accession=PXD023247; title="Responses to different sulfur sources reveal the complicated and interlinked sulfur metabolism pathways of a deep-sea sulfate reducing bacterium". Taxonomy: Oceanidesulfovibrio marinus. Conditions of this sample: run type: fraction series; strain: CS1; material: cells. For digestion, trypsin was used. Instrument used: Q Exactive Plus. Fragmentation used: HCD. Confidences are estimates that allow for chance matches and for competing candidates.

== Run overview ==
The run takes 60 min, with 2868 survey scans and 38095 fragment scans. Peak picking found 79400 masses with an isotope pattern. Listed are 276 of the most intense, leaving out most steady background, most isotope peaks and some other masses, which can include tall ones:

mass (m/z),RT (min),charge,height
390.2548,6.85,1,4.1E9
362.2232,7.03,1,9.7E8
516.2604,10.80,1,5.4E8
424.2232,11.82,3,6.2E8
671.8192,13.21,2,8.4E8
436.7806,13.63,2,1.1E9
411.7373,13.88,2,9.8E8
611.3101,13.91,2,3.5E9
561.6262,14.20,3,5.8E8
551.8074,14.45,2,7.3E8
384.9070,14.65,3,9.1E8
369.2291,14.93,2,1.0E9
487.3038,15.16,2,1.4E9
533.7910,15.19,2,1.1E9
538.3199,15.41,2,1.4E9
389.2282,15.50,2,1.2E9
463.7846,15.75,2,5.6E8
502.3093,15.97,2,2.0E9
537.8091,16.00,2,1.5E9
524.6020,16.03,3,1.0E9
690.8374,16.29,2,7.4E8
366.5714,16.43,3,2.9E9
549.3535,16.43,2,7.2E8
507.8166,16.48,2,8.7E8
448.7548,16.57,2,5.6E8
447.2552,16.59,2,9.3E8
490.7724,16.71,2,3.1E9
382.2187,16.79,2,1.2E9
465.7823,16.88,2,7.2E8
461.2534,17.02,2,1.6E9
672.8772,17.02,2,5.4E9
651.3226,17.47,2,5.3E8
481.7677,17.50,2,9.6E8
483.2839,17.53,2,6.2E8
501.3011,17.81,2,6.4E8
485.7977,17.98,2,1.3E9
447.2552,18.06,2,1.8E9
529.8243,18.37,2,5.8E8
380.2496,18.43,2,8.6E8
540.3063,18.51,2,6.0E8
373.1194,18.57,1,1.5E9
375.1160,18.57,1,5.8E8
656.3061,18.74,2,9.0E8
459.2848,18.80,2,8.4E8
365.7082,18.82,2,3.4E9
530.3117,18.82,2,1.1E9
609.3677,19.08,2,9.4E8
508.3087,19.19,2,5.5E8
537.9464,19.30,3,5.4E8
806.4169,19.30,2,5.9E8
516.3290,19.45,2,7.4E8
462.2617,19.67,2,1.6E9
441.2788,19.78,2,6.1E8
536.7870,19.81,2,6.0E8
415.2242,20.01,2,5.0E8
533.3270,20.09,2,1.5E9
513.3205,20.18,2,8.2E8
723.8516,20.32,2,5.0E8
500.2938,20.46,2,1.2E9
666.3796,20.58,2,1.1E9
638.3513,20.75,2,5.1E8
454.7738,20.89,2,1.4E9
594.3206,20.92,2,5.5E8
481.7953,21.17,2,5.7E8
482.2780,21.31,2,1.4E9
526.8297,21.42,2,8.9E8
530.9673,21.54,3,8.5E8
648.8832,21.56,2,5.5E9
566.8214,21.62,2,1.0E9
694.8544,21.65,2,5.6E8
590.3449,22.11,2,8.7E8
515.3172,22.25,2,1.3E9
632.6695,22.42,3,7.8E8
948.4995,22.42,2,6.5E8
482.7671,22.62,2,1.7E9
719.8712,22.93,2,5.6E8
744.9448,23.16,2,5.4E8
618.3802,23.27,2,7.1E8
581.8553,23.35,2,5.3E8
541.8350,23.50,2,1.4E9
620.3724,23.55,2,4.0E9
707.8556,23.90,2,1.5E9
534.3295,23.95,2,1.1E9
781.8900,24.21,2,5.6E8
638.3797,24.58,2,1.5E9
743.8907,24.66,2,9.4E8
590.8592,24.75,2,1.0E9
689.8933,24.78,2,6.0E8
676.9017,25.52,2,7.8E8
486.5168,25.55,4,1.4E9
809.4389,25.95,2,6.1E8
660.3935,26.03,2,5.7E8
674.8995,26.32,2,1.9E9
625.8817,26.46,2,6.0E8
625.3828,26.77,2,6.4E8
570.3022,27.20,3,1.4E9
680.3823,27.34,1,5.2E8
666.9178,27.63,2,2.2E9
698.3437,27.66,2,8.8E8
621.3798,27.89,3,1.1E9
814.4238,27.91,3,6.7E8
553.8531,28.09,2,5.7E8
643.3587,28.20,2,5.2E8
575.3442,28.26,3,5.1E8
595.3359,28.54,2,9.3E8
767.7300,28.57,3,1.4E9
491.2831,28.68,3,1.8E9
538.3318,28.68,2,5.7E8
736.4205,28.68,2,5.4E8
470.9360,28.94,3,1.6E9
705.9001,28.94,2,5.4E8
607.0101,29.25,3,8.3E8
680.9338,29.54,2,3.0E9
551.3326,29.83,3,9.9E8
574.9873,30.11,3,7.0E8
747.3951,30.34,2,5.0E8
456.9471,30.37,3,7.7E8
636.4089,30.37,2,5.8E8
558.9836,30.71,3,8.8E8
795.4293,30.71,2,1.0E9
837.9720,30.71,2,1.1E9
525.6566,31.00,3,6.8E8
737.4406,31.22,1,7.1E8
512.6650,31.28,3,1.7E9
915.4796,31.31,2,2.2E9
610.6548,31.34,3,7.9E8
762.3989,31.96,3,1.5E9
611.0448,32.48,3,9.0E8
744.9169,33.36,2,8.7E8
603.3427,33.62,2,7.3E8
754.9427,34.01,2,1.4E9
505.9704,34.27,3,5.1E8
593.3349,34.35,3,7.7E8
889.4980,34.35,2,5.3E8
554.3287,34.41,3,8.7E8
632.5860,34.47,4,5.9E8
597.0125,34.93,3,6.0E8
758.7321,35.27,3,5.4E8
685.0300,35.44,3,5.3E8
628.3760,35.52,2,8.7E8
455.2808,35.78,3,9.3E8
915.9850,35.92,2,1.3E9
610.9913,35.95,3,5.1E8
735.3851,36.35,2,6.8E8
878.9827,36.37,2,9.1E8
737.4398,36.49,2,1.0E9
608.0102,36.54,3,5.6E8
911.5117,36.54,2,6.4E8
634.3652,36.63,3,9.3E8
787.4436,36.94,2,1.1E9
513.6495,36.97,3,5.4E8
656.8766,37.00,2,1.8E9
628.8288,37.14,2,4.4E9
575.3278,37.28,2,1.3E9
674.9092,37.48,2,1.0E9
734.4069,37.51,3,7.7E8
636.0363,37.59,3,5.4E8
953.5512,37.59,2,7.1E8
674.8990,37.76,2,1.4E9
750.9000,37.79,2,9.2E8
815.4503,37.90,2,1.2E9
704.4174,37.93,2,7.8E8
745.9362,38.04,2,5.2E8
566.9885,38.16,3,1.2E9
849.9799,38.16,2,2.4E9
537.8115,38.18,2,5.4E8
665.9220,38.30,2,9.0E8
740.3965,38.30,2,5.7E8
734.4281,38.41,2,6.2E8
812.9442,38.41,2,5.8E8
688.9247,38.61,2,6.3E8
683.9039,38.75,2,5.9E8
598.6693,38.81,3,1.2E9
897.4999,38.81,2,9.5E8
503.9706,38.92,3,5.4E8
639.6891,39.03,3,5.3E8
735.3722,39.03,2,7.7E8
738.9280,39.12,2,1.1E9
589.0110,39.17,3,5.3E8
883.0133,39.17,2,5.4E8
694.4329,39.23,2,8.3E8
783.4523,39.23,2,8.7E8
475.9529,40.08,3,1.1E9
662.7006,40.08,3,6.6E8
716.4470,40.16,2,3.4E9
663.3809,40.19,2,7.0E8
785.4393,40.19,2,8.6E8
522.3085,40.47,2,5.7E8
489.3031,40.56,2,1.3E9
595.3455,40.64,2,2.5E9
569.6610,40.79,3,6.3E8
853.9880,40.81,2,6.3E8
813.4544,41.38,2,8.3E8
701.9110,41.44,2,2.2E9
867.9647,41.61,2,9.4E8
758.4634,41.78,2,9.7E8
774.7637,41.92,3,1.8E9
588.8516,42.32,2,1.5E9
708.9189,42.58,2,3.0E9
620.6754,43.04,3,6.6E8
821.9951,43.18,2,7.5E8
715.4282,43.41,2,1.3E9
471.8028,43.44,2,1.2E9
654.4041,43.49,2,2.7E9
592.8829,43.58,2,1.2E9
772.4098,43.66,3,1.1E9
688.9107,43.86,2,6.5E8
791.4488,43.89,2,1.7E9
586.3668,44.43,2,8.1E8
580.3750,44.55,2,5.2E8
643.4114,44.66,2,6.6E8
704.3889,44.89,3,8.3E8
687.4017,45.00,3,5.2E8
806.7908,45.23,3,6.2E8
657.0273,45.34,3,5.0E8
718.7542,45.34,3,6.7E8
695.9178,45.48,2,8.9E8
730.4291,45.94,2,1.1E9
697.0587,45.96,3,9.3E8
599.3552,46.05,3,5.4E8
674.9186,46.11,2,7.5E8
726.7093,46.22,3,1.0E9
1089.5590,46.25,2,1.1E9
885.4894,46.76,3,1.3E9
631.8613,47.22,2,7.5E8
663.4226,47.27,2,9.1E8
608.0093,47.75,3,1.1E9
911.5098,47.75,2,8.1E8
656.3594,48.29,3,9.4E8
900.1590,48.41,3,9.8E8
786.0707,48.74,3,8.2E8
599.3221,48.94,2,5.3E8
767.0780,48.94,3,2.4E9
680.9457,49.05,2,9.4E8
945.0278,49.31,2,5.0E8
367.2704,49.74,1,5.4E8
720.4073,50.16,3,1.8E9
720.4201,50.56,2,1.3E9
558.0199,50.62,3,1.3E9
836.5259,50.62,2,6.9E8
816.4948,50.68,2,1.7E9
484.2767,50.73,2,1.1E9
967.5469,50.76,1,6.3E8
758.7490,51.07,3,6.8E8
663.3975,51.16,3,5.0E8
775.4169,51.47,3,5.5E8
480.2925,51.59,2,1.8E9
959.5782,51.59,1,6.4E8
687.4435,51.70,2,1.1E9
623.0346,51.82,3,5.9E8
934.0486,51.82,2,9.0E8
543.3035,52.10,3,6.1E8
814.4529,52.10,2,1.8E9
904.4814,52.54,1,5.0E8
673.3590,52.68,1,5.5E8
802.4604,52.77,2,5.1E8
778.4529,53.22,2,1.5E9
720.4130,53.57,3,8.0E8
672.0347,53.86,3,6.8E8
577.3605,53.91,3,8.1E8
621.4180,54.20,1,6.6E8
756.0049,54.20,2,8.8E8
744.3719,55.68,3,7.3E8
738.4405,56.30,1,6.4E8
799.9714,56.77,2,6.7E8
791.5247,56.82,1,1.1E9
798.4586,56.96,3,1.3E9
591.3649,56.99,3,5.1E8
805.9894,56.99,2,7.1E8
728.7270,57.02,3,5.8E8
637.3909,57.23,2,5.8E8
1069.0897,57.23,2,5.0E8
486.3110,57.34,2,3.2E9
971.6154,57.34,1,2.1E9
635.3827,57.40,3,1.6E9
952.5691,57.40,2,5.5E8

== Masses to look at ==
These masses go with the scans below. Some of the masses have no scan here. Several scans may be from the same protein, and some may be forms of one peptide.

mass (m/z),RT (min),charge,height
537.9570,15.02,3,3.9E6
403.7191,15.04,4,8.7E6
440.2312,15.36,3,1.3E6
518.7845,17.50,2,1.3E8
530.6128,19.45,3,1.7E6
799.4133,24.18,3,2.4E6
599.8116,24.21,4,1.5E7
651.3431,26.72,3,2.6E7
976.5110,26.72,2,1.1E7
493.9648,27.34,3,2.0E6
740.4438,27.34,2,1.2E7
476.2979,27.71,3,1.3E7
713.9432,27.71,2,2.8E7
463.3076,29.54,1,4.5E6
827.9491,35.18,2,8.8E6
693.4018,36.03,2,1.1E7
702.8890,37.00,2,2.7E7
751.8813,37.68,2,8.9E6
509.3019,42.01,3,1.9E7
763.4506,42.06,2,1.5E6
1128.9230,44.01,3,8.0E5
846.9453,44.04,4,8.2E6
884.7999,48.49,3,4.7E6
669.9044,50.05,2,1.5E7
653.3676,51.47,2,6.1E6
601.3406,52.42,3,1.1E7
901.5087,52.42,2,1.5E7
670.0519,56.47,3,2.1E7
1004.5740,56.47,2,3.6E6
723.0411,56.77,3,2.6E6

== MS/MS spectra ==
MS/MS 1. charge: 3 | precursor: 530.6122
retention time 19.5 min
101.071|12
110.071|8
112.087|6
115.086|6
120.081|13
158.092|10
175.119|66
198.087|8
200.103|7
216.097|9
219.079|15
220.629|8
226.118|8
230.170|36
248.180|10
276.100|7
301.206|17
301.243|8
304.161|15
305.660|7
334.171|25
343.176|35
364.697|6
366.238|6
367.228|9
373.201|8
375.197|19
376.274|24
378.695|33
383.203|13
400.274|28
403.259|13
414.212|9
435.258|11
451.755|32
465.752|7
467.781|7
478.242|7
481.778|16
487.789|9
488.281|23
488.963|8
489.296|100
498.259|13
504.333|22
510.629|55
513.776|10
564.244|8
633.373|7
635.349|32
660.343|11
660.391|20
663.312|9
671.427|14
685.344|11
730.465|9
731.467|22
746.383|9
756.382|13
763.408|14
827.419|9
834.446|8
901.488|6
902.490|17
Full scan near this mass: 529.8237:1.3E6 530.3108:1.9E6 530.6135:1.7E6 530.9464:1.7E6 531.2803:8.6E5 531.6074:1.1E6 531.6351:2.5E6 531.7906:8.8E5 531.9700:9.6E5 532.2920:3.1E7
Assignments: immonium Q = 101.071 | immonium H = 110.071 | immonium R-NH3 = 112.087 | immonium F = 120.081 | y1-NH3+ = 158.092 | y1+ = 175.119 | int. SGA-H2O = 198.087 | int. GAA = 200.103 | int. SGA = 216.097 | intact tag = 230.170 | y2+ = 304.161 | b4-H2O++ = 305.660 | b5-H2O++ = 334.171 | b5++ = 343.176 | b1+ = 367.228 | y6-H2O++ = 373.201 | y3+ = 375.197 | b6++ = 378.695 | b7++ = 414.212 | b8++ = 478.242 | y4+ = 488.281 | y5+ = 635.349 | b5+ = 685.344 | y6-NH3+ = 746.383 | b6+ = 756.382 | y6+ = 763.408 | b7+ = 827.419 | y7+ = 834.446
Matches:
1. [TMT6plex]-HSSSGAAQFLAER (99%)
From: Aspartate carbamoyltransferase (pyrB, A0ABX6NJ78)

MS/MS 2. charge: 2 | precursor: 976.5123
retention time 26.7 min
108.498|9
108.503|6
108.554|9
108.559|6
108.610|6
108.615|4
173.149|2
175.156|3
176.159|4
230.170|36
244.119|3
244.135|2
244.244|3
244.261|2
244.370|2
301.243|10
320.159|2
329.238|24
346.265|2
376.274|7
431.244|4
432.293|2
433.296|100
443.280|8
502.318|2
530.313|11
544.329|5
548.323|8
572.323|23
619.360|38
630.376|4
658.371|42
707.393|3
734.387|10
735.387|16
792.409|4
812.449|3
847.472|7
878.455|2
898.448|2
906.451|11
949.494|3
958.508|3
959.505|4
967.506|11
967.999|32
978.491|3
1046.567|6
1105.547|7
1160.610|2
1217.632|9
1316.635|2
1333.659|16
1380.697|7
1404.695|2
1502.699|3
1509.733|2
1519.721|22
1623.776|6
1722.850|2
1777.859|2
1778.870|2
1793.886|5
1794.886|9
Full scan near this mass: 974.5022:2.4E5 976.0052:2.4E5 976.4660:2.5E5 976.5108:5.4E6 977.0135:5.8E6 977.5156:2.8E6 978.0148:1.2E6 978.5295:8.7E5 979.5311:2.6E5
Assignments: intact tag = 230.170 | a1+ = 301.243 | b1+ = 329.238 | y1+ = 376.274 | y2+ = 433.296 | b2+ = 443.280 | y3-H2O+ = 530.313 | a3+ = 544.329 | y3+ = 548.323 | b3+ = 572.323 | y4+ = 619.360 | a4+ = 707.393 | y5+ = 734.387 | b4+ = 735.387 | b5+ = 792.409 | y6+ = 847.472 | a6+ = 878.455 | b6+ = 906.451 | y7-NH3+ = 958.508 | precursor-H2O++ = 967.506 | precursor-NH3++ = 967.999 | y8+ = 1046.567 | b8+ = 1105.547 | y9+ = 1160.610 | y10+ = 1217.632 | b10-NH3+ = 1316.635 | b10+ = 1333.659 | y11+ = 1380.697 | b11+ = 1404.695 | b12-NH3+ = 1502.699 | y12+ = 1509.733 | b12+ = 1519.721 | y13+ = 1623.776
Matches:
1. [TMT6plex]-VNEYGNAQLDADGK[TMT6plex] (99%)
From: Class II fructose-bisphosphate aldolase (E8L03_19360, A0ABX6NJV8)

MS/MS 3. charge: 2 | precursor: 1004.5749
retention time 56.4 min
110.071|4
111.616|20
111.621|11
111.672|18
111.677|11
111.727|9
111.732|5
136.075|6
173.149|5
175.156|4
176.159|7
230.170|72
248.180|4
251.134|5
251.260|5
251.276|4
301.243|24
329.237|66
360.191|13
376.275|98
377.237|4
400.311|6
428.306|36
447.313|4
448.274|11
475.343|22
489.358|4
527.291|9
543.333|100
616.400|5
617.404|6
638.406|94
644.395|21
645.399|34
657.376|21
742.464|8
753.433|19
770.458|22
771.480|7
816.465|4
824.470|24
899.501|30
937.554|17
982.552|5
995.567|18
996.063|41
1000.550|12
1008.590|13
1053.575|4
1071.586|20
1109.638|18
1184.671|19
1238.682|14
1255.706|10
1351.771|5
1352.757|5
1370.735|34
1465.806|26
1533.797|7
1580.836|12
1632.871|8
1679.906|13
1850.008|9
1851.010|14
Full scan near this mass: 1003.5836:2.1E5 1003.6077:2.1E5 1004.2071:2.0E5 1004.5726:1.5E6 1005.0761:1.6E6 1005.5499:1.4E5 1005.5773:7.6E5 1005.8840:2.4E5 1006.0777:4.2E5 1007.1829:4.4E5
Assignments: immonium Y = 136.075 | intact tag = 230.170 | a1+ = 301.243 | b1+ = 329.237 | y1+ = 376.275 | a2+ = 400.311 | b2+ = 428.306 | y2+ = 475.343 | b3+ = 543.333 | y3+ = 638.406 | b4+ = 657.376 | a5+ = 742.464 | y4+ = 753.433 | b5+ = 770.458 | y5+ = 824.470 | b6+ = 899.501 | y6+ = 937.554 | precursor-H2O++ = 995.567 | precursor-NH3++ = 996.063 | b7+ = 1000.550 | y7+ = 1008.590 | b8-H2O+ = 1053.575 | b8+ = 1071.586 | y8+ = 1109.638 | b9+ = 1184.671 | y9+ = 1238.682 | b10+ = 1255.706 | y10+ = 1351.771 | b11+ = 1370.735 | y11+ = 1465.806 | b12+ = 1533.797 | y12+ = 1580.836 | b13+ = 1632.871 | y13+ = 1679.906
Matches:
1. [TMT6plex]-VVDNLETALADYVK[TMT6plex] (99%)
From: tRNA (cytidine/uridine-2'-O-)-methyltransferase TrmJ (trmJ, A0A6P1ZGV2)

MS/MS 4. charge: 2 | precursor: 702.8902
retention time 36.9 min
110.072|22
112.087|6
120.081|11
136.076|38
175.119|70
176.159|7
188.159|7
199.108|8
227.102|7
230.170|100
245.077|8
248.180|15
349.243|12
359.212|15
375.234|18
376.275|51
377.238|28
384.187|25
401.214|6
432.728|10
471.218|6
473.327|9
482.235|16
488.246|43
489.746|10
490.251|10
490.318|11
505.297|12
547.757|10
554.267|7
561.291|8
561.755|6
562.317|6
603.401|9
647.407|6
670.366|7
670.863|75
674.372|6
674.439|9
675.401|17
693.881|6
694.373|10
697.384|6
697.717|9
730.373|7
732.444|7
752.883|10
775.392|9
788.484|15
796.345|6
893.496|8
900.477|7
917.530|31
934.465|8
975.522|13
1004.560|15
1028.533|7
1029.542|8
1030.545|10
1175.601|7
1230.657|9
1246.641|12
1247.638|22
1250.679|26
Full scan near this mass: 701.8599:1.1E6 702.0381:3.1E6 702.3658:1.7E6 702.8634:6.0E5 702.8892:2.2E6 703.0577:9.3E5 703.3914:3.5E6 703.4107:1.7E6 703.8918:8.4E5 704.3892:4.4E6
Assignments: immonium R-NH3 = 112.087 | immonium F = 120.081 | y1+ = 175.119 | intact tag = 230.170 | a1+ = 349.243 | b1+ = 377.238 | y3-NH3+ = 384.187 | y3+ = 401.214 | y4-NH3+ = 471.218 | y4+ = 488.246 | b2+ = 505.297 | b3+ = 562.317 | a4+ = 647.407 | b4+ = 675.401 | precursor-H2O++ = 693.881 | precursor-NH3++ = 694.373 | y6+ = 730.373 | b5+ = 788.484 | y8+ = 900.477 | b6+ = 917.530 | b7+ = 1004.560 | y9+ = 1028.533 | y9+ M+1 = 1029.542 | y9+ M+2 = 1030.545 | b9+ = 1230.657
Matches:
1. [TMT6plex]-FQGILESPER (99%)
From: Glycosyltransferase RgtA/B/C/D-like domain-containing protein (E8L03_14885, A0ABX6NKA7)

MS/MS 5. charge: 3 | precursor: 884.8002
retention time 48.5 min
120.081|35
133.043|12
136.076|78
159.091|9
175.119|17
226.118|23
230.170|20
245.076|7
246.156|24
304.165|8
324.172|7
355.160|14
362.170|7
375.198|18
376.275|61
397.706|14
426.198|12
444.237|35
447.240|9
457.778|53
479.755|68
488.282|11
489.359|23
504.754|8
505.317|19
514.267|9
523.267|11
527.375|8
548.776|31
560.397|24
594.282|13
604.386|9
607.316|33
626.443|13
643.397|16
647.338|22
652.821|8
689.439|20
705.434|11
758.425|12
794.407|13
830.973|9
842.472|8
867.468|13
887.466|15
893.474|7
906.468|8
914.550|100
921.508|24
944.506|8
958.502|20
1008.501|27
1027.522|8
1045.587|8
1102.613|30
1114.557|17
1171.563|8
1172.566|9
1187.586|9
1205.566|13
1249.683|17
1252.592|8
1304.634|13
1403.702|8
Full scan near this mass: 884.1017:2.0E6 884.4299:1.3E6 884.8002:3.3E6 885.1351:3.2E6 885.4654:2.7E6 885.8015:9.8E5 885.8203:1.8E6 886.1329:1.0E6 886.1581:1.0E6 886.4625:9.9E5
Assignments: immonium F = 120.081 | immonium C(cam) = 133.043 | intact tag = 230.170 | int. VFG = 304.165 | int. PQE = 355.160 | y1+ = 376.275 | int. PQEA = 426.198 | y6++ = 457.778 | y2+ = 489.359 | y3+ = 560.397 | b4+ = 643.397 | y4+ = 689.439 | b5+ = 758.425 | b6+ = 887.466 | y6+ = 914.550 | b7+ = 958.502 | b8-H2O+ = 1027.522 | y7+ = 1045.587 | y8+ = 1102.613 | b9+ = 1205.566 | y9+ = 1249.683 | b10+ = 1304.634 | b11+ = 1403.702
Matches:
1. [TMT6plex]-TIAQDEASC[Carbamidomethyl]VVFGMPQEAIK[TMT6plex] (99%)
From: Protein-glutamate methylesterase/protein-glutamine glutaminase (cheB, A0ABX6NEV8)

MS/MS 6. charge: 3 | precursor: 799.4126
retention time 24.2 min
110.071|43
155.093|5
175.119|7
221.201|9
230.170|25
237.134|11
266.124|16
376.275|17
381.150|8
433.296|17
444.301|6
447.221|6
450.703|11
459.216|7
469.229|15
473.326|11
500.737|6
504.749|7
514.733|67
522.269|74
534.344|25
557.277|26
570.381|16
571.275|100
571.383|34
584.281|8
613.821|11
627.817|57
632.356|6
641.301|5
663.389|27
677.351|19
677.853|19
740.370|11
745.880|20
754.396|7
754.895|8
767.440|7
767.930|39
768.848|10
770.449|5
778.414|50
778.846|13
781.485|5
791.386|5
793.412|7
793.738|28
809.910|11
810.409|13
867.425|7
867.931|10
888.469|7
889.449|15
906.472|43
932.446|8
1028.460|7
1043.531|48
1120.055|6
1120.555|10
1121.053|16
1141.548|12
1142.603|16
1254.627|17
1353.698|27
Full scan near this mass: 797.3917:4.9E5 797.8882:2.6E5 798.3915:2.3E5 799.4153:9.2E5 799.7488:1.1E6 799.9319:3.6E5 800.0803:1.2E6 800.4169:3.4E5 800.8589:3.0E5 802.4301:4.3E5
Assignments: immonium H = 110.071 | intact tag = 230.170 | int. VH = 237.134 | int. HQ = 266.124 | y1+ = 376.275 | int. HQD = 381.150 | y2+ = 433.296 | b2+ = 447.221 | b6++ = 450.703 | b7++ = 514.733 | y7++ = 522.269 | y3+ = 534.344 | b8++ = 571.275 | b3+ = 584.281 | b9++ = 627.817 | b4+ = 641.301 | y4+ = 663.389 | b10++ = 677.351 | b10++ M+1 = 677.853 | b5+ = 740.370 | b11++ = 745.880 | y5+ = 778.414 | precursor-H2O+++ = 793.412 | precursor-NH3+++ = 793.738 | b12++ = 809.910 | b12++ M+1 = 810.409 | b13++ = 867.425 | b13++ M+1 = 867.931 | y6-H2O+ = 888.469 | y6-NH3+ = 889.449 | y6+ = 906.472 | b7+ = 1028.460 | y7+ = 1043.531 | b8+ = 1141.548 | y8+ = 1142.603 | b9+ = 1254.627 | b10+ = 1353.698
Matches:
1. [TMT6plex]-GC[Carbamidomethyl]HGVC[Carbamidomethyl]QLLVHQDETGK[TMT6plex] (99%)
From: Dehydrogenase (E8L03_11100, A0ABX6NL14)

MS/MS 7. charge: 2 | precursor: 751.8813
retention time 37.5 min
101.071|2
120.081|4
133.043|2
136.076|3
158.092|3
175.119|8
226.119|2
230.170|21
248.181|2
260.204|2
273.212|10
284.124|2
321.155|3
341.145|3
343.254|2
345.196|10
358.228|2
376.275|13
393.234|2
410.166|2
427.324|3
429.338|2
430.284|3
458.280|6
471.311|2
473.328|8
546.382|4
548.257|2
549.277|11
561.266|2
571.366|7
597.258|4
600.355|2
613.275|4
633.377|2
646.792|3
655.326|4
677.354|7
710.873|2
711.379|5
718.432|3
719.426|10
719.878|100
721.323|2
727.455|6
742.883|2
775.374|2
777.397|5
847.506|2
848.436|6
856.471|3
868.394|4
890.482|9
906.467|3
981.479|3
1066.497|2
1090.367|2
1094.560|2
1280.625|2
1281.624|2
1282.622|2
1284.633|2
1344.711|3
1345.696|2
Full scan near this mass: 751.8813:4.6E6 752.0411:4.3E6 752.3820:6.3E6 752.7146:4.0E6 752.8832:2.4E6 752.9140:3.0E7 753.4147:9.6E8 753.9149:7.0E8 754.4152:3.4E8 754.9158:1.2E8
Assignments: immonium Q = 101.071 | immonium F = 120.081 | immonium Y = 136.076 | y1-NH3+ = 158.092 | y1+ = 175.119 | intact tag = 230.170 | y2-NH3+ = 321.155 | b1+ = 345.196 | a2+ = 430.284 | b2+ = 458.280 | y4-CH4SO+ = 549.277 | b3+ = 571.366 | y4+ = 613.275 | b4+ = 718.432 | precursor-CH4SO++ = 719.878 | y6-CH4SO+ = 721.323 | y7-CH4SO+ = 868.394 | b6+ = 890.482 | y8-CH4SO+ = 981.479 | y9-CH4SO+ = 1094.560
Matches:
1. [TMT6plex]-DILFGDM[Oxidation]QYR (99%)
From: Dehydrogenase (E8L03_11100, A0ABX6NL14)

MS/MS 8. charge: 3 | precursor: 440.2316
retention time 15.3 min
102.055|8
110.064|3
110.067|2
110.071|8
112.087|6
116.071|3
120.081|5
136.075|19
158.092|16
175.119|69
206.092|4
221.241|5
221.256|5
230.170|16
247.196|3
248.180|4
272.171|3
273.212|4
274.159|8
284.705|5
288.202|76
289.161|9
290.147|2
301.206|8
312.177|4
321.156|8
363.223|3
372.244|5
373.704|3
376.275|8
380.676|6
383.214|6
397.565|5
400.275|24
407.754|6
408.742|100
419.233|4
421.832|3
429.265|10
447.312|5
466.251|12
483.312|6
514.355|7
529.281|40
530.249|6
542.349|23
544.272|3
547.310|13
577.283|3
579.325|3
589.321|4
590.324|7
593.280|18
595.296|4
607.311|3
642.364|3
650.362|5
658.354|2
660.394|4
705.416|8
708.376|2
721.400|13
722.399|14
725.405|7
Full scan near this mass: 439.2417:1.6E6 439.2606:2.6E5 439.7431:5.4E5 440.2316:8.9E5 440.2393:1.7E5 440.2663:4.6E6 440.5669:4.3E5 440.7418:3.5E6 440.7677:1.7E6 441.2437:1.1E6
Assignments: immonium E = 102.055 | immonium H = 110.071 | immonium R-NH3 = 112.087 | y1-NH3+ = 158.092 | y1+ = 175.119 | intact tag = 230.170 | a1+ = 273.212 | b1+ = 301.206 | y2+ = 312.177 | y3+ = 383.214 | b2+ = 400.275 | y4-CH4SO+ = 466.251 | b3-CH4SO+ = 483.312 | y4+ = 530.249 | b3+ = 547.310 | y5-CH4SO+ = 595.296 | b4+ = 660.394 | y6-CH4SO+ = 708.376
Matches:
1. [TMT6plex]-AVM[Oxidation]LEM[Oxidation]AHR (99%)
From: Dehydrogenase (E8L03_11100, A0ABX6NL14)

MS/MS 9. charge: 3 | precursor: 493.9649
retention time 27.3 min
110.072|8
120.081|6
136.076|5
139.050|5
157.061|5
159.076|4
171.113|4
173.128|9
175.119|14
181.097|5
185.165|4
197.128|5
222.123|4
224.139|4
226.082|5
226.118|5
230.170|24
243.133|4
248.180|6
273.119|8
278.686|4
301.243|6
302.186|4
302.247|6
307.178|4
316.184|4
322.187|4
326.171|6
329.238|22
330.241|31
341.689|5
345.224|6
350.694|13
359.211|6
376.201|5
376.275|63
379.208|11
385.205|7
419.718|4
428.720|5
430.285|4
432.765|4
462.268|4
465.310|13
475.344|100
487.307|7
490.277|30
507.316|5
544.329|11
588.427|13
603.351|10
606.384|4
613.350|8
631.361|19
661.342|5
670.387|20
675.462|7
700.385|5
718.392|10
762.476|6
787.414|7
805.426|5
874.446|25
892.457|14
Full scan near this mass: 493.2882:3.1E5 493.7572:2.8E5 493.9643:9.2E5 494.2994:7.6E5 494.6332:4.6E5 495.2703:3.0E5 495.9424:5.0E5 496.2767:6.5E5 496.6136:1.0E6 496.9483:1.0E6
Assignments: int. LG = 171.113 | intact tag = 230.170 | y1+ = 376.275 | b2+ = 430.285 | y2+ = 475.344 | b3+ = 487.307 | b4+ = 544.329 | y3+ = 588.427 | b5-H2O+ = 613.350 | b5+ = 631.361 | y4+ = 675.462 | b6-H2O+ = 700.385 | b6+ = 718.392 | b7-H2O+ = 787.414 | b7+ = 805.426 | b8-H2O+ = 874.446 | b8+ = 892.457
Matches:
1. [TMT6plex]-SLGGSSSSIVK[TMT6plex] (99%)
From: Aspartate carbamoyltransferase (pyrB, A0ABX6NJ78)

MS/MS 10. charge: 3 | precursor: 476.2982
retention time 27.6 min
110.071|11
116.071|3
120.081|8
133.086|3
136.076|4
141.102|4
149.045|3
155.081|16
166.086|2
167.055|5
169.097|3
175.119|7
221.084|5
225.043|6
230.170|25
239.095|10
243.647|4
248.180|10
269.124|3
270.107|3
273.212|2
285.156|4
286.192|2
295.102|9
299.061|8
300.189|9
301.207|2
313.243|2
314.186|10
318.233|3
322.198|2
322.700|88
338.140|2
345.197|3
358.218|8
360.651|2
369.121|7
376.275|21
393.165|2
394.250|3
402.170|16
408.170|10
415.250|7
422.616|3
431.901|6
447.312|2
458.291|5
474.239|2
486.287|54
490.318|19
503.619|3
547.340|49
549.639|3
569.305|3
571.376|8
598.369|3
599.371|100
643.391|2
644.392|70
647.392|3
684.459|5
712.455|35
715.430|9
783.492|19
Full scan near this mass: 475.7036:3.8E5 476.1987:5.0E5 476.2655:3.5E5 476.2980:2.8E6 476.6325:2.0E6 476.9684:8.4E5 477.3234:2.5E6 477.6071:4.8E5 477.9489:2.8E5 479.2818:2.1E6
Assignments: int. AP-CO = 141.102 | int. PG = 155.081 | int. AP = 169.097 | intact tag = 230.170 | int. PGN = 269.124 | y4-NH3++ = 314.186 | y4++ = 322.700 | y5++ = 358.218 | y1+ = 376.275 | b2+ = 415.250 | a3+ = 458.291 | b3+ = 486.287 | y2+ = 490.318 | y3+ = 547.340 | a4+ = 571.376 | b4+ = 599.371 | y4+ = 644.392 | a5+ = 684.459 | b5+ = 712.455 | y5+ = 715.430 | b6+ = 783.492
Matches:
1. [TMT6plex]-GQALIAPGNK[TMT6plex] (99%)
From: Protein-glutamate methylesterase/protein-glutamine glutaminase (cheB, A0ABX6NEV8)

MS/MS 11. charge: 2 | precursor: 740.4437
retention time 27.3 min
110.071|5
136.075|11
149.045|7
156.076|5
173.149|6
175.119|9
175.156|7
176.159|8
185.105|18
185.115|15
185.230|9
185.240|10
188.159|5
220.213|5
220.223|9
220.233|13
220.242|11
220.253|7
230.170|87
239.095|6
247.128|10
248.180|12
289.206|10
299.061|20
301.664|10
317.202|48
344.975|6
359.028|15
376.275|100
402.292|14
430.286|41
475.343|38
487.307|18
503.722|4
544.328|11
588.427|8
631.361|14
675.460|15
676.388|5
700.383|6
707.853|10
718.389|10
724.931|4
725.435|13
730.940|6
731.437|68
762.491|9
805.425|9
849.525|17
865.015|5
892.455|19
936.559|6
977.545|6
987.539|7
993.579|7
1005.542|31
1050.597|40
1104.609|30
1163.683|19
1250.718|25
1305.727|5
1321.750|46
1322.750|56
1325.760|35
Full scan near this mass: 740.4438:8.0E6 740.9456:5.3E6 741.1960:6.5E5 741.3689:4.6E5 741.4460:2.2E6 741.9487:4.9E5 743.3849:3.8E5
The same neutral mass as scan 9, in a different charge state and at about the same time. The peaks in common include scan 9's b5+, b6+, b7+, b8+, y1+, y2+, y3+ and y4+.
Assignments: intact tag = 230.170 | a1+ = 289.206 | b1+ = 317.202 | y1+ = 376.275 | a2+ = 402.292 | b2+ = 430.286 | y2+ = 475.343 | b3+ = 487.307 | b4+ = 544.328 | y3+ = 588.427 | b5+ = 631.361 | y4+ = 675.460 | b6-H2O+ = 700.383 | b6+ = 718.389 | precursor-H2O++ = 731.437 | y5+ = 762.491 | b7+ = 805.425 | y6+ = 849.525 | b8+ = 892.455 | y7+ = 936.559 | a9+ = 977.545 | y8+ = 993.579 | b9+ = 1005.542 | y9+ = 1050.597 | b10+ = 1104.609 | y10+ = 1163.683
Matches:
1. [TMT6plex]-SLGGSSSSIVK[TMT6plex] (99%)
From: Aspartate carbamoyltransferase (pyrB, A0ABX6NJ78)

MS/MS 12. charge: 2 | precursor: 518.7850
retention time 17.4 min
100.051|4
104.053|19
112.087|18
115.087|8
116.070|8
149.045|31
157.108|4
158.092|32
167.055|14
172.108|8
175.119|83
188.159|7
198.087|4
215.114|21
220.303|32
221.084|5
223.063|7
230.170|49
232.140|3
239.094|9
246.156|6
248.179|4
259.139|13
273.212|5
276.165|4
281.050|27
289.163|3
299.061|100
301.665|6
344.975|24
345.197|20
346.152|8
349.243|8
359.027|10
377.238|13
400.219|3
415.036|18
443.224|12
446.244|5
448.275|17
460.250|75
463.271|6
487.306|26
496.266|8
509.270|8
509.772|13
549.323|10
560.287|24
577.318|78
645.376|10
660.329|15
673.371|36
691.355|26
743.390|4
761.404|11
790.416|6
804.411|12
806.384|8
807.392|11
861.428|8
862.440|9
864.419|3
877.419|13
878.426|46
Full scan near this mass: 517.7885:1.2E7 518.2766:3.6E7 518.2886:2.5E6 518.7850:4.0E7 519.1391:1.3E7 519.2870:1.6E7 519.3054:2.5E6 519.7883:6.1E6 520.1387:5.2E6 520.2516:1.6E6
Assignments: immonium R-NH3 = 112.087 | y1-H2O+ = 157.108 | y1-NH3+ = 158.092 | y1+ = 175.119 | intact tag = 230.170 | y2-NH3+ = 259.139 | y2+ = 276.165 | a1+ = 349.243 | b1+ = 377.238 | y4-NH3+ = 443.224 | b2+ = 448.275 | y4+ = 460.250 | a3+ = 549.323 | b3+ = 577.318 | y6+ = 660.329 | b5-H2O+ = 743.390 | b5+ = 761.404
Matches:
1. [TMT6plex]-FAEPSTR (95%)
From: Aspartate carbamoyltransferase (pyrB, A0ABX6NJ78)

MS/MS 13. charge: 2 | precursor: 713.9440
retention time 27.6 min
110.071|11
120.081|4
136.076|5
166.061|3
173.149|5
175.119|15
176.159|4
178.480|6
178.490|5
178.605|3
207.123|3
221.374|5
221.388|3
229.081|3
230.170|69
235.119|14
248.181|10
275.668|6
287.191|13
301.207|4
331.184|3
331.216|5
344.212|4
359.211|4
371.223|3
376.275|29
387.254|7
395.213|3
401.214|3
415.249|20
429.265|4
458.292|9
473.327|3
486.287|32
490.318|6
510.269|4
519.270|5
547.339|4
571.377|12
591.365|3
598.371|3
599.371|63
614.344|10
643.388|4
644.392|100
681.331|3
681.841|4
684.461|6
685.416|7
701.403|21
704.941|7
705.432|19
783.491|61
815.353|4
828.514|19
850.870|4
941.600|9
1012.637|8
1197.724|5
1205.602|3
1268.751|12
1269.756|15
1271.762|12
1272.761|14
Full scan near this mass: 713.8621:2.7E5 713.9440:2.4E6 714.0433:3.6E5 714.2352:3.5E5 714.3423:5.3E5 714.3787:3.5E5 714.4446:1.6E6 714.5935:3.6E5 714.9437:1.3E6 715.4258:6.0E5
Same neutral mass as scan 10, in a different charge state and at about the same time. Recurring here: that scan's b2+, b3+, b4+, b6+, y1+, y2+, y3+ and y4+.
Assignments: intact tag = 230.170 | b1+ = 287.191 | y1+ = 376.275 | a2+ = 387.254 | b2+ = 415.249 | a3+ = 458.292 | b3+ = 486.287 | y2+ = 490.318 | y3+ = 547.339 | a4+ = 571.377 | b4+ = 599.371 | y4+ = 644.392 | precursor-H2O++ = 704.941 | precursor-NH3++ = 705.432 | b6+ = 783.491 | y6+ = 828.514 | y7+ = 941.600 | y8+ = 1012.637
Matches:
1. [TMT6plex]-GQALIAPGNK[TMT6plex] (99%)
From: Protein-glutamate methylesterase/protein-glutamine glutaminase (cheB, A0ABX6NEV8)

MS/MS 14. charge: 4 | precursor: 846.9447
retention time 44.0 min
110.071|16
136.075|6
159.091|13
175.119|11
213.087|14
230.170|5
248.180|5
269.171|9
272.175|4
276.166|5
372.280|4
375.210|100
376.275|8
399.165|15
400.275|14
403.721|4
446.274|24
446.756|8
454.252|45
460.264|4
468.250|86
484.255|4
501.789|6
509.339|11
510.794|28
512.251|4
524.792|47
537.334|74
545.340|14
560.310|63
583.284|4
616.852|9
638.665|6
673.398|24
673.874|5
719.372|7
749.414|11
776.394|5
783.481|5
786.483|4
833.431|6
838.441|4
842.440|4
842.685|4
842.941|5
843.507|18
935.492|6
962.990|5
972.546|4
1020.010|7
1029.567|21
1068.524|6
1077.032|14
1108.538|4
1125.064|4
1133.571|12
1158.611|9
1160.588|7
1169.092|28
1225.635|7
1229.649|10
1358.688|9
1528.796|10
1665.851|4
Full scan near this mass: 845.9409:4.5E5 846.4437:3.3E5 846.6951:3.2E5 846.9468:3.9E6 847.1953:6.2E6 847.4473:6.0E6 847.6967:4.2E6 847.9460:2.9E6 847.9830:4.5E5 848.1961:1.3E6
Assignments: immonium H = 110.071 | immonium W = 159.091 | y1+ = 175.119 | int. PD = 213.087 | intact tag = 230.170 | b3++ = 269.171 | y2+ = 276.166 | a2+ = 372.280 | b5++ = 375.210 | int. PDW = 399.165 | b2+ = 400.275 | y4+ = 446.274 | b6++ = 468.250 | a3+ = 509.339 | int. PDWI = 512.251 | b7++ = 524.792 | b3+ = 537.334 | y5+ = 545.340 | b8++ = 560.310 | int. PDWIA = 583.284 | b9++ = 616.852 | b16+++ = 638.665 | y6+ = 673.398 | b10++ = 673.874 | b18+++ = 719.372 | b5+ = 749.414 | y7+ = 786.483 | y16++ = 833.431 | precursor-H2O++++ = 842.440 | precursor-NH3++++ = 842.685 | precursor-NH3++++ M+1 = 842.941 | y8+ = 843.507 | b6+ = 935.492 | y19++ = 962.990 | y9+ = 972.546 | y20++ = 1020.010 | y10+ = 1029.567 | y21-NH3++ = 1068.524 | y21++ = 1077.032 | y22-NH3++ = 1125.064 | y22++ = 1133.571 | y11+ = 1158.611 | y23-NH3++ = 1160.588 | y23++ = 1169.092 | y24++ = 1225.635 | y12+ = 1229.649 | y13+ = 1358.688 | y15+ = 1528.796 | y16+ = 1665.851
Matches:
1. [TMT6plex]-GIHPDWIALNNGTTHGLEAEGEGIQVGLTR (99%)
From: Class II fructose-bisphosphate aldolase (E8L03_19360, A0ABX6NJV8)

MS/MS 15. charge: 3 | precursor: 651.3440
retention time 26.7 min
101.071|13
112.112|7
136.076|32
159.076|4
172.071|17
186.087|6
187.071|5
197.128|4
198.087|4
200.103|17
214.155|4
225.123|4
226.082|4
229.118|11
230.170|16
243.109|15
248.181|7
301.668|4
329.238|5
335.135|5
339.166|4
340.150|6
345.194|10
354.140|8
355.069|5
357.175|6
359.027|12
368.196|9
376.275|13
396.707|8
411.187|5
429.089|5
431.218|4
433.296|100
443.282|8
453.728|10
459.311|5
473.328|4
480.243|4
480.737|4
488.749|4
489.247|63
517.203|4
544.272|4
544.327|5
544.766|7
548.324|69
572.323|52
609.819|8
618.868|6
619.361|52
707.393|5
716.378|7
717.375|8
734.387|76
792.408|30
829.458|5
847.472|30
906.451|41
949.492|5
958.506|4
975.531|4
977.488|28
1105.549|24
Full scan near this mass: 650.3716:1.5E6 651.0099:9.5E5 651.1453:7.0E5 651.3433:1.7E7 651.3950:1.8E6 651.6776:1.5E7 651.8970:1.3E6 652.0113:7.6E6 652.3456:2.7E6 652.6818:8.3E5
The same neutral mass as scan 2, in a different charge state and at about the same time. The peaks in common include scan 2's b6+, b8+, y1+, y2+, y3+, y4+, y5+ and y6+.
Assignments: immonium Q = 101.071 | immonium Y = 136.076 | int. DA-CO = 159.076 | int. GN = 172.071 | int. NA = 186.087 | int. DA = 187.071 | int. AQ = 200.103 | int. LD = 229.118 | intact tag = 230.170 | int. GNA = 243.109 | y4-NH3++ = 301.668 | b1+ = 329.238 | int. YGN = 335.135 | int. QLD = 357.175 | y1+ = 376.275 | y2+ = 433.296 | b2+ = 443.282 | a3+ = 544.327 | y3+ = 548.324 | b3+ = 572.323 | y4+ = 619.361 | y5-H2O+ = 716.378 | b4-H2O+ = 717.375 | y5+ = 734.387 | b5+ = 792.408 | y6-H2O+ = 829.458 | y6+ = 847.472 | b6+ = 906.451 | a7+ = 949.492 | y7-NH3+ = 958.506 | y7+ = 975.531 | b7+ = 977.488 | b8+ = 1105.549
Matches:
1. [TMT6plex]-VNEYGNAQLDADGK[TMT6plex] (99%)
From: Class II fructose-bisphosphate aldolase (E8L03_19360, A0ABX6NJV8)

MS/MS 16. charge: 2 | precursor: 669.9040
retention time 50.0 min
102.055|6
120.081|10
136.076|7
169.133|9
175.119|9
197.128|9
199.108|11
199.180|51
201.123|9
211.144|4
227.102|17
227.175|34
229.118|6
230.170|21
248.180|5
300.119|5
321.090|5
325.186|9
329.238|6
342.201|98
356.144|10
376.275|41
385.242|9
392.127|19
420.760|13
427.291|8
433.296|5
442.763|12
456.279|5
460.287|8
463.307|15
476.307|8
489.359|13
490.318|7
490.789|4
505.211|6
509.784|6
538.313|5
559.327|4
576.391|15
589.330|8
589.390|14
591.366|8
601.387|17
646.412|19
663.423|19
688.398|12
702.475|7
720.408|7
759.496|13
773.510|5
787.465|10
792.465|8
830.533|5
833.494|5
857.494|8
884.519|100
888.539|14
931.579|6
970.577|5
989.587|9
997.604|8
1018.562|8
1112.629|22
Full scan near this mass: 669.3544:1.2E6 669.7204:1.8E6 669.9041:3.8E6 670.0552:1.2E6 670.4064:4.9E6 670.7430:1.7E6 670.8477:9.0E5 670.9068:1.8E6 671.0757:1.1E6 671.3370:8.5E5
Assignments: immonium E = 102.055 | int. PV-CO = 169.133 | y1+ = 175.119 | int. PV = 197.128 | a2+ = 199.180 | int. LD-CO = 201.123 | int. LP = 211.144 | b2+ = 227.175 | int. LD = 229.118 | b3+ = 342.201 | y8++ = 442.763 | y4+ = 460.287 | y9-NH3++ = 490.789 | y5+ = 589.330 | y6+ = 688.398 | y7+ = 787.465 | y8+ = 884.519 | y9+ = 997.604 | y10+ = 1112.629
Matches:
1. LLDLPVVETIAR (99%)
From: Ferrous iron transport protein B (feoB, A0ABX6NGD5)

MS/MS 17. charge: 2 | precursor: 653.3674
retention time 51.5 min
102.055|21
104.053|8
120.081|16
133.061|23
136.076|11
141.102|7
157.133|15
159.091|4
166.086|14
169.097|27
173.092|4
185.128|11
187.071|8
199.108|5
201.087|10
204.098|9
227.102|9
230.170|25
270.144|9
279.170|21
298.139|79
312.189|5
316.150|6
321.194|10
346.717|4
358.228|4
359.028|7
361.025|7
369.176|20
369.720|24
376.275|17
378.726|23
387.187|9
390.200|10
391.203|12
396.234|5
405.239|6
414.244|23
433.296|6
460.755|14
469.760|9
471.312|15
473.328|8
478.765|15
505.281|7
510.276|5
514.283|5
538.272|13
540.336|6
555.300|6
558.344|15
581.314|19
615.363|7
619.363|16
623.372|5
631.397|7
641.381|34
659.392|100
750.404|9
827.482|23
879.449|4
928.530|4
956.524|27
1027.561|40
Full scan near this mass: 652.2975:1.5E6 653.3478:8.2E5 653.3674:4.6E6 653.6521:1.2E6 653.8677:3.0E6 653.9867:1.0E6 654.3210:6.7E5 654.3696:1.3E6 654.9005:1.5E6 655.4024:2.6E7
Assignments: immonium E = 102.055 | immonium F = 120.081 | y1+ = 166.086 | intact tag = 230.170 | int. TPA = 270.144 | y2+ = 279.170 | int. PAE = 298.139 | b2+ = 358.228 | int. PAEA = 369.176 | b3+ = 471.312 | b4-H2O+ = 540.336 | b4+ = 558.344 | a5+ = 631.397 | b5-H2O+ = 641.381 | b5+ = 659.392 | b7+ = 827.482 | a8+ = 928.530 | b8+ = 956.524 | b9+ = 1027.561
Matches:
1. [TMT6plex]-AGLSTPAEALF (99%)
From: Class II fructose-bisphosphate aldolase (E8L03_19360, A0ABX6NJV8)

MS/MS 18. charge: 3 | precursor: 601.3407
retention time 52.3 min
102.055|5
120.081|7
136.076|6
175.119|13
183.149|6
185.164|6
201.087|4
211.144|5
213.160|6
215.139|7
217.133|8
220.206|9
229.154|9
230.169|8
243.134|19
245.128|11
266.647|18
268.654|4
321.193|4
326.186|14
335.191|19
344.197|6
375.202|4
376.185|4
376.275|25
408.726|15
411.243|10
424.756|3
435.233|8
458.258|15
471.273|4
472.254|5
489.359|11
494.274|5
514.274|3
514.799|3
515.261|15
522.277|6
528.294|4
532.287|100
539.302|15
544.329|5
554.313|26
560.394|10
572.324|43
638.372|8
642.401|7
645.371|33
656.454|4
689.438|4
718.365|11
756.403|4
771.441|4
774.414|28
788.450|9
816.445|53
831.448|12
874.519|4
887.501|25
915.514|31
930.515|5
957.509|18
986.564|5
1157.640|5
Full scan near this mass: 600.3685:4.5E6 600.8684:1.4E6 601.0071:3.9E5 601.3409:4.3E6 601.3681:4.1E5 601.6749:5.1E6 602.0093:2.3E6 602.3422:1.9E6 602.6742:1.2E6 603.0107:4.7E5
Assignments: immonium E = 102.055 | immonium F = 120.081 | immonium Y = 136.076 | y1+ = 175.119 | int. LP-CO = 183.149 | int. VL-CO = 185.164 | int. LP = 211.144 | int. VL = 213.160 | int. LE-CO = 215.139 | int. PF-CO = 217.133 | intact tag = 230.169 | int. LE = 243.134 | int. PF = 245.128 | y4++ = 266.647 | int. PFV = 344.197 | y3+ = 435.233 | b3+ = 471.273 | y4-H2O+ = 514.274 | y4-NH3+ = 515.261 | y4+ = 532.287 | a4+ = 544.329 | b4-H2O+ = 554.313 | b4+ = 572.324 | y5+ = 645.371 | y6-H2O+ = 756.403 | y6+ = 774.414 | a6+ = 788.450 | b6+ = 816.445 | y7+ = 887.501 | b7+ = 915.514 | y8+ = 986.564 | b9+ = 1157.640
Matches:
1. [TMT6plex]-GPSTPFVLELPPYR (99%)
From: Ferrous iron transport protein B (feoB, A0ABX6NGD5)
Apparently also in the isolation window: [TMT6plex]-ELMDIVGGAEALK[TMT6plex]/3 at m/z 602.02, with y1+ = 376.275 | y2+ = 489.359 | y3+ = 560.394 | y4+ = 689.438 | b4+ = 718.365 | b5+ = 831.448 | y7+ = 874.519 | b6+ = 930.515

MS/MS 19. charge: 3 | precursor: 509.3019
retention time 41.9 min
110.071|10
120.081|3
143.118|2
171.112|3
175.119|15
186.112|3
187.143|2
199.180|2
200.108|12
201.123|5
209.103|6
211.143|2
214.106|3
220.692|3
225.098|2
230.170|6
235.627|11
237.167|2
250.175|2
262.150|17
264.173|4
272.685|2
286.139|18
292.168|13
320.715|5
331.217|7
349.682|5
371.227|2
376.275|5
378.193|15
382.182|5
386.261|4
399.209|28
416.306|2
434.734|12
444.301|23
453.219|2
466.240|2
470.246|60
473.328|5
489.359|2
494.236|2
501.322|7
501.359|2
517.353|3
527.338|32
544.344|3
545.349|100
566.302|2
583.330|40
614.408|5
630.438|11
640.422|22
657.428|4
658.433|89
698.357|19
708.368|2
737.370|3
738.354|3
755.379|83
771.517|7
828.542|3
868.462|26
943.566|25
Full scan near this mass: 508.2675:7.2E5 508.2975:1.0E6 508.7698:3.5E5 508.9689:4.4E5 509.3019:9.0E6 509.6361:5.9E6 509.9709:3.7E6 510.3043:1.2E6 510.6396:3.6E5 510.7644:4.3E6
Assignments: immonium H = 110.071 | int. LG-CO = 143.118 | int. LG = 171.112 | y1+ = 175.119 | y3++ = 200.108 | int. AH = 209.103 | int. HS = 225.098 | intact tag = 230.170 | y4++ = 235.627 | y2+ = 262.150 | int. LGD = 286.139 | y5++ = 292.168 | b1+ = 331.217 | y6++ = 349.682 | y7++ = 378.193 | y3-NH3+ = 382.182 | y3+ = 399.209 | a2+ = 416.306 | y8++ = 434.734 | b2+ = 444.301 | y4-NH3+ = 453.219 | y4+ = 470.246 | a3+ = 517.353 | b3-H2O+ = 527.338 | b3+ = 545.349 | y5-NH3+ = 566.302 | y5+ = 583.330 | a4+ = 630.438 | b4-H2O+ = 640.422 | b4+ = 658.433 | y6+ = 698.357 | y7-H2O+ = 737.370 | y7-NH3+ = 738.354 | y7+ = 755.379 | b5+ = 771.517 | b6+ = 828.542 | y8+ = 868.462 | b7+ = 943.566
Matches:
1. [TMT6plex]-TLTILGDIAHSR (99%)
From: Aspartate carbamoyltransferase (pyrB, A0ABX6NJ78)

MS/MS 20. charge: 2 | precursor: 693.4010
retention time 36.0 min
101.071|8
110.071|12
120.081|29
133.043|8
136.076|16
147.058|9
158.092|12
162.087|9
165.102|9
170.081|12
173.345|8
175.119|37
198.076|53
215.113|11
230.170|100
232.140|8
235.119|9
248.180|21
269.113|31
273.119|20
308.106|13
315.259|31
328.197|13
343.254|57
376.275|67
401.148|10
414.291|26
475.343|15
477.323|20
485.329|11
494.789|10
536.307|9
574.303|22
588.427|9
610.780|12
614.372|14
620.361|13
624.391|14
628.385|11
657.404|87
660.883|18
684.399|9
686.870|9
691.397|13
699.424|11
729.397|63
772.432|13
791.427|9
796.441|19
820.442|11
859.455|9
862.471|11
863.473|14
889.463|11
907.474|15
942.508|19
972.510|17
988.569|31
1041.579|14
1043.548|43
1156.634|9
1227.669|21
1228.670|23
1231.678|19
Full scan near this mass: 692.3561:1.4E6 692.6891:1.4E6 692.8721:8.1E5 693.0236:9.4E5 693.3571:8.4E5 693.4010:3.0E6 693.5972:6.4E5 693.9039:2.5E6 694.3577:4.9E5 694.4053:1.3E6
Assignments: y1-NH3+ = 158.092 | y1+ = 175.119 | y2-NH3+ = 215.113 | intact tag = 230.170 | y2+ = 232.140 | a1+ = 315.259 | y3-NH3+ = 328.197 | b1+ = 343.254 | b2+ = 414.291 | b3+ = 485.329 | b4+ = 614.372 | y7+ = 657.404 | precursor-H2O++ = 684.399 | b5+ = 729.397 | y8+ = 772.432 | b8+ = 942.508 | y10+ = 972.510 | b9+ = 1041.579 | y11+ = 1043.548
Matches:
1. [TMT6plex]-IAAEDVGGVLGR (99%)
From: Probable chemoreceptor glutamine deamidase CheD (cheD, A0ABX6NEN8)

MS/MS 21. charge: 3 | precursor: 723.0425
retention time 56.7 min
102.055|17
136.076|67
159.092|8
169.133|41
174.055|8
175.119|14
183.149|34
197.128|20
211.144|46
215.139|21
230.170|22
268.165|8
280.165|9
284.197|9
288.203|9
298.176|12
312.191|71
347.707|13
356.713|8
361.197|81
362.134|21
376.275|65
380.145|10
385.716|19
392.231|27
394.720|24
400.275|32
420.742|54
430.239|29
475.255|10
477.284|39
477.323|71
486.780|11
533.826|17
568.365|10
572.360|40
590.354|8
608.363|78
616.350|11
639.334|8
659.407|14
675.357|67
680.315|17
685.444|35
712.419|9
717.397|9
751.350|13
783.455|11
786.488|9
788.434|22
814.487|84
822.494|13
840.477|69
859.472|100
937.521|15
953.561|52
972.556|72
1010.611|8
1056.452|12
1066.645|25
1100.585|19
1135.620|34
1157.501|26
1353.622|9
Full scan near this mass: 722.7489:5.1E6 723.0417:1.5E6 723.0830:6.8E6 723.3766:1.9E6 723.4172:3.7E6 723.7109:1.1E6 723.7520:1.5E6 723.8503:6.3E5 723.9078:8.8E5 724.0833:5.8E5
Assignments: immonium E = 102.055 | immonium W = 159.092 | y1+ = 175.119 | intact tag = 230.170 | int. PVT-H2O = 280.165 | int. PVT = 298.176 | y2+ = 361.197 | b2+ = 400.275 | b4+ = 572.360 | y5+ = 680.315 | b5+ = 685.444 | y6+ = 751.350 | a6+ = 786.488 | b6+ = 814.487 | b8+ = 1010.611 | y8+ = 1056.452 | y9+ = 1157.501 | y11+ = 1353.622
Matches:
1. [TMT6plex]-IGTALEPVTSW[Dioxidation]AGFDWR (85%)
From: Ferrous iron transport protein B (feoB, A0ABX6NGD5)

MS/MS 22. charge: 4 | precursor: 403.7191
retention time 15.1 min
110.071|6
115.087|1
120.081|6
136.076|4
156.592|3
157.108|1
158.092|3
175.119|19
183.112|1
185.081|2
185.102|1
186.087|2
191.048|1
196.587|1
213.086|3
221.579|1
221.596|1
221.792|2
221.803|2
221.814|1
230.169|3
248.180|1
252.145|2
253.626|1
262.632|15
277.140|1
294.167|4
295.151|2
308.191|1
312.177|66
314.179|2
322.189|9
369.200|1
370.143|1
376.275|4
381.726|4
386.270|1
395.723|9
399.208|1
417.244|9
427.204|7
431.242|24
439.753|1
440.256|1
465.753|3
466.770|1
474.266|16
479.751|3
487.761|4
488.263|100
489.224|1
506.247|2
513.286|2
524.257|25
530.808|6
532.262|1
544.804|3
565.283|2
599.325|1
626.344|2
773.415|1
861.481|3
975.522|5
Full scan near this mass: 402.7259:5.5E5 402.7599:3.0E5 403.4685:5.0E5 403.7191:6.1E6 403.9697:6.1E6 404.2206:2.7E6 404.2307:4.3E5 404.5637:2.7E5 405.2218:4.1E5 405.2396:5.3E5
Assignments: immonium H = 110.071 | immonium F = 120.081 | y2++ = 156.592 | y1-H2O+ = 157.108 | y1-NH3+ = 158.092 | y1+ = 175.119 | int. AN = 186.087 | int. PD = 213.086 | intact tag = 230.169 | y4-H2O++ = 253.626 | y4++ = 262.632 | y2-H2O+ = 294.167 | y2-NH3+ = 295.151 | y2+ = 312.177 | b3++ = 322.189 | b1+ = 386.270 | b4++ = 395.723 | y3+ = 427.204 | b5++ = 431.242 | b6-NH3++ = 479.751 | b6++ = 488.263 | y4-H2O+ = 506.247 | y4+ = 524.257 | b7++ = 544.804 | b3-NH3+ = 626.344 | b4-NH3+ = 773.415 | b5+ = 861.481 | b6+ = 975.522
Matches:
1. [TMT6plex]-RQEFANIPDHR (99%)
From: Radical SAM protein (DQK91_18280, A0A6P1ZBI0)

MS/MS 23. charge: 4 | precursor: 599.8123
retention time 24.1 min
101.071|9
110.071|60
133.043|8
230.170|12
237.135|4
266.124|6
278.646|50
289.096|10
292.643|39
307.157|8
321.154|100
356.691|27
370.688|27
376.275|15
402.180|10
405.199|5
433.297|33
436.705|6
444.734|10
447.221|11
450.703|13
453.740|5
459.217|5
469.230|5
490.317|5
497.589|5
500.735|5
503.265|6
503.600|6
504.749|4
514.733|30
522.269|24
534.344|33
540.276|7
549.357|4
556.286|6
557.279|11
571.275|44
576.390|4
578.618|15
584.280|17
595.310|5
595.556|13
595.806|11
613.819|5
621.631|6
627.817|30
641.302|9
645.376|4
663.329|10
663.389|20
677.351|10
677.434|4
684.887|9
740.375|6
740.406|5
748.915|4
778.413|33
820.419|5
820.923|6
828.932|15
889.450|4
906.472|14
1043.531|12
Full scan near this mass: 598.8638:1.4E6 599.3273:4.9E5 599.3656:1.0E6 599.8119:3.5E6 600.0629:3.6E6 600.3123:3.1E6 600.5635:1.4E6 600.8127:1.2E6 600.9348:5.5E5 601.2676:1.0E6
The same neutral mass as scan 6, at another charge and at about the same time. Shared peaks include that scan's y1+, y2+, y3+, y4+, y5+, y6+, y7+ and y7++.
Assignments: immonium Q = 101.071 | immonium H = 110.071 | immonium C(cam) = 133.043 | intact tag = 230.170 | int. VH = 237.135 | int. HQ = 266.124 | int. C[Carbamidomethyl]Q = 289.096 | b3++ = 292.643 | b4++ = 321.154 | b5++ = 370.688 | y1+ = 376.275 | int. C[Carbamidomethyl]QL = 402.180 | y2+ = 433.297 | y6-H2O++ = 444.734 | b2+ = 447.221 | b6++ = 450.703 | y6++ = 453.740 | b11+++ = 497.589 | b7++ = 514.733 | y7++ = 522.269 | y3+ = 534.344 | b12+++ = 540.276 | a3+ = 556.286 | b8++ = 571.275 | b13+++ = 578.618 | b3+ = 584.280 | precursor-H2O++++ = 595.310 | precursor-NH3++++ = 595.556 | precursor-NH3++++ M+1 = 595.806 | b14+++ = 621.631 | b9++ = 627.817 | b4+ = 641.302 | y4-H2O+ = 645.376 | y4+ = 663.389 | b10++ = 677.351 | y10++ = 684.887 | b5+ = 740.375 | y11-NH3++ = 740.406 | y11++ = 748.915 | y5+ = 778.413 | y12-NH3++ = 820.419 | y12-NH3++ M+1 = 820.923 | y12++ = 828.932 | y6-NH3+ = 889.450 | y6+ = 906.472 | y7+ = 1043.531
Matches:
1. [TMT6plex]-GC[Carbamidomethyl]HGVC[Carbamidomethyl]QLLVHQDETGK[TMT6plex] (99%)
From: Dehydrogenase (E8L03_11100, A0ABX6NL14)

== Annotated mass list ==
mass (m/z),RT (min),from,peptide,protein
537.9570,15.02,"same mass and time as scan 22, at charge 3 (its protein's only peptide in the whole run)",[TMT6plex]-RQEFANIPDHR,Radical SAM protein (A0A6P1ZBI0) (rests on one peptide)
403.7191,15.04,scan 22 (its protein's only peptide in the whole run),[TMT6plex]-RQEFANIPDHR,Radical SAM protein (A0A6P1ZBI0) (rests on one peptide)
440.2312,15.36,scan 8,[TMT6plex]-AVM[Oxidation]LEM[Oxidation]AHR,Dehydrogenase (A0ABX6NL14)
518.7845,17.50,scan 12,[TMT6plex]-FAEPSTR,pyrB
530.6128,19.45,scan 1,[TMT6plex]-HSSSGAAQFLAER,pyrB
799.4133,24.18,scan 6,[TMT6plex]-GC[Carbamidomethyl]HGVC[Carbamidomethyl]QLLVHQDETGK[TMT6plex],Dehydrogenase (A0ABX6NL14)
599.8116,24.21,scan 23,[TMT6plex]-GC[Carbamidomethyl]HGVC[Carbamidomethyl]QLLVHQDETGK[TMT6plex],Dehydrogenase (A0ABX6NL14)
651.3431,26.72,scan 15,[TMT6plex]-VNEYGNAQLDADGK[TMT6plex],Class II fructose-bisphosphate aldolase (A0ABX6NJV8)
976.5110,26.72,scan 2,[TMT6plex]-VNEYGNAQLDADGK[TMT6plex],Class II fructose-bisphosphate aldolase (A0ABX6NJV8)
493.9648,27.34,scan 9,[TMT6plex]-SLGGSSSSIVK[TMT6plex],pyrB
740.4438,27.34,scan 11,[TMT6plex]-SLGGSSSSIVK[TMT6plex],pyrB
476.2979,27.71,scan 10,[TMT6plex]-GQALIAPGNK[TMT6plex],cheB
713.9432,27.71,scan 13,[TMT6plex]-GQALIAPGNK[TMT6plex],cheB
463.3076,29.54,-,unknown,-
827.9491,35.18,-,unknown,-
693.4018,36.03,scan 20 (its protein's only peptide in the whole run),[TMT6plex]-IAAEDVGGVLGR,cheD (rests on one peptide)
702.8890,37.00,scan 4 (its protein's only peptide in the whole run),[TMT6plex]-FQGILESPER,Glycosyltransferase RgtA/B/C/D-like domain-containing protein (A0ABX6NKA7) (rests on one peptide)
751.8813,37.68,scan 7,[TMT6plex]-DILFGDM[Oxidation]QYR,Dehydrogenase (A0ABX6NL14)
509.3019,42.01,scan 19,[TMT6plex]-TLTILGDIAHSR,pyrB
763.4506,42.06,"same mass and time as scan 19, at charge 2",[TMT6plex]-TLTILGDIAHSR,pyrB
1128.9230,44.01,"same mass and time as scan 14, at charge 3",[TMT6plex]-GIHPDWIALNNGTTHGLEAEGEGIQVGLTR,Class II fructose-bisphosphate aldolase (A0ABX6NJV8)
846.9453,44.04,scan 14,[TMT6plex]-GIHPDWIALNNGTTHGLEAEGEGIQVGLTR,Class II fructose-bisphosphate aldolase (A0ABX6NJV8)
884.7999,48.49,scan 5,[TMT6plex]-TIAQDEASC[Carbamidomethyl]VVFGMPQEAIK[TMT6plex],cheB
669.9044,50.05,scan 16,LLDLPVVETIAR,feoB
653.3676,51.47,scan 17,[TMT6plex]-AGLSTPAEALF,Class II fructose-bisphosphate aldolase (A0ABX6NJV8)
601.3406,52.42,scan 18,[TMT6plex]-GPSTPFVLELPPYR,feoB
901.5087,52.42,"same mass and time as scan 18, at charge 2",[TMT6plex]-GPSTPFVLELPPYR,feoB
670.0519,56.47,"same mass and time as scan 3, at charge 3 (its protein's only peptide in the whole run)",[TMT6plex]-VVDNLETALADYVK[TMT6plex],trmJ (rests on one peptide)
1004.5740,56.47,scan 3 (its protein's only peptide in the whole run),[TMT6plex]-VVDNLETALADYVK[TMT6plex],trmJ (rests on one peptide)
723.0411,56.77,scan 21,[TMT6plex]-IGTALEPVTSW[Dioxidation]AGFDWR,feoB

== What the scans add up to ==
- Scans 1, 9, 11, 12 and 19: 4 peptides of Aspartate carbamoyltransferase (pyrB, A0ABX6NJ78). These scans cover residues 58-64, 82-92, 115-127 and 164-175 of its 319 residues.
- Scans 2, 14, 15 and 17: 3 peptides of Class II fructose-bisphosphate aldolase (E8L03_19360, A0ABX6NJV8). These scans cover residues 190-200, 209-238 and 291-304 of its 431 residues.
- Scans 5, 10 and 13: 2 peptides of Protein-glutamate methylesterase/protein-glutamine glutaminase (cheB, A0ABX6NEV8). These scans cover residues 238-247 and 316-335 of its 359 residues.
- Scans 6, 7, 8 and 23: 3 peptides of Dehydrogenase (E8L03_11100, A0ABX6NL14). These scans cover residues 8-24, 473-481 and 515-524 of its 709 residues.
- Scans 16, 18 and 21: 3 peptides of Ferrous iron transport protein B (feoB, A0ABX6NGD5). These scans cover residues 137-148, 494-507 and 610-626 of its 731 residues.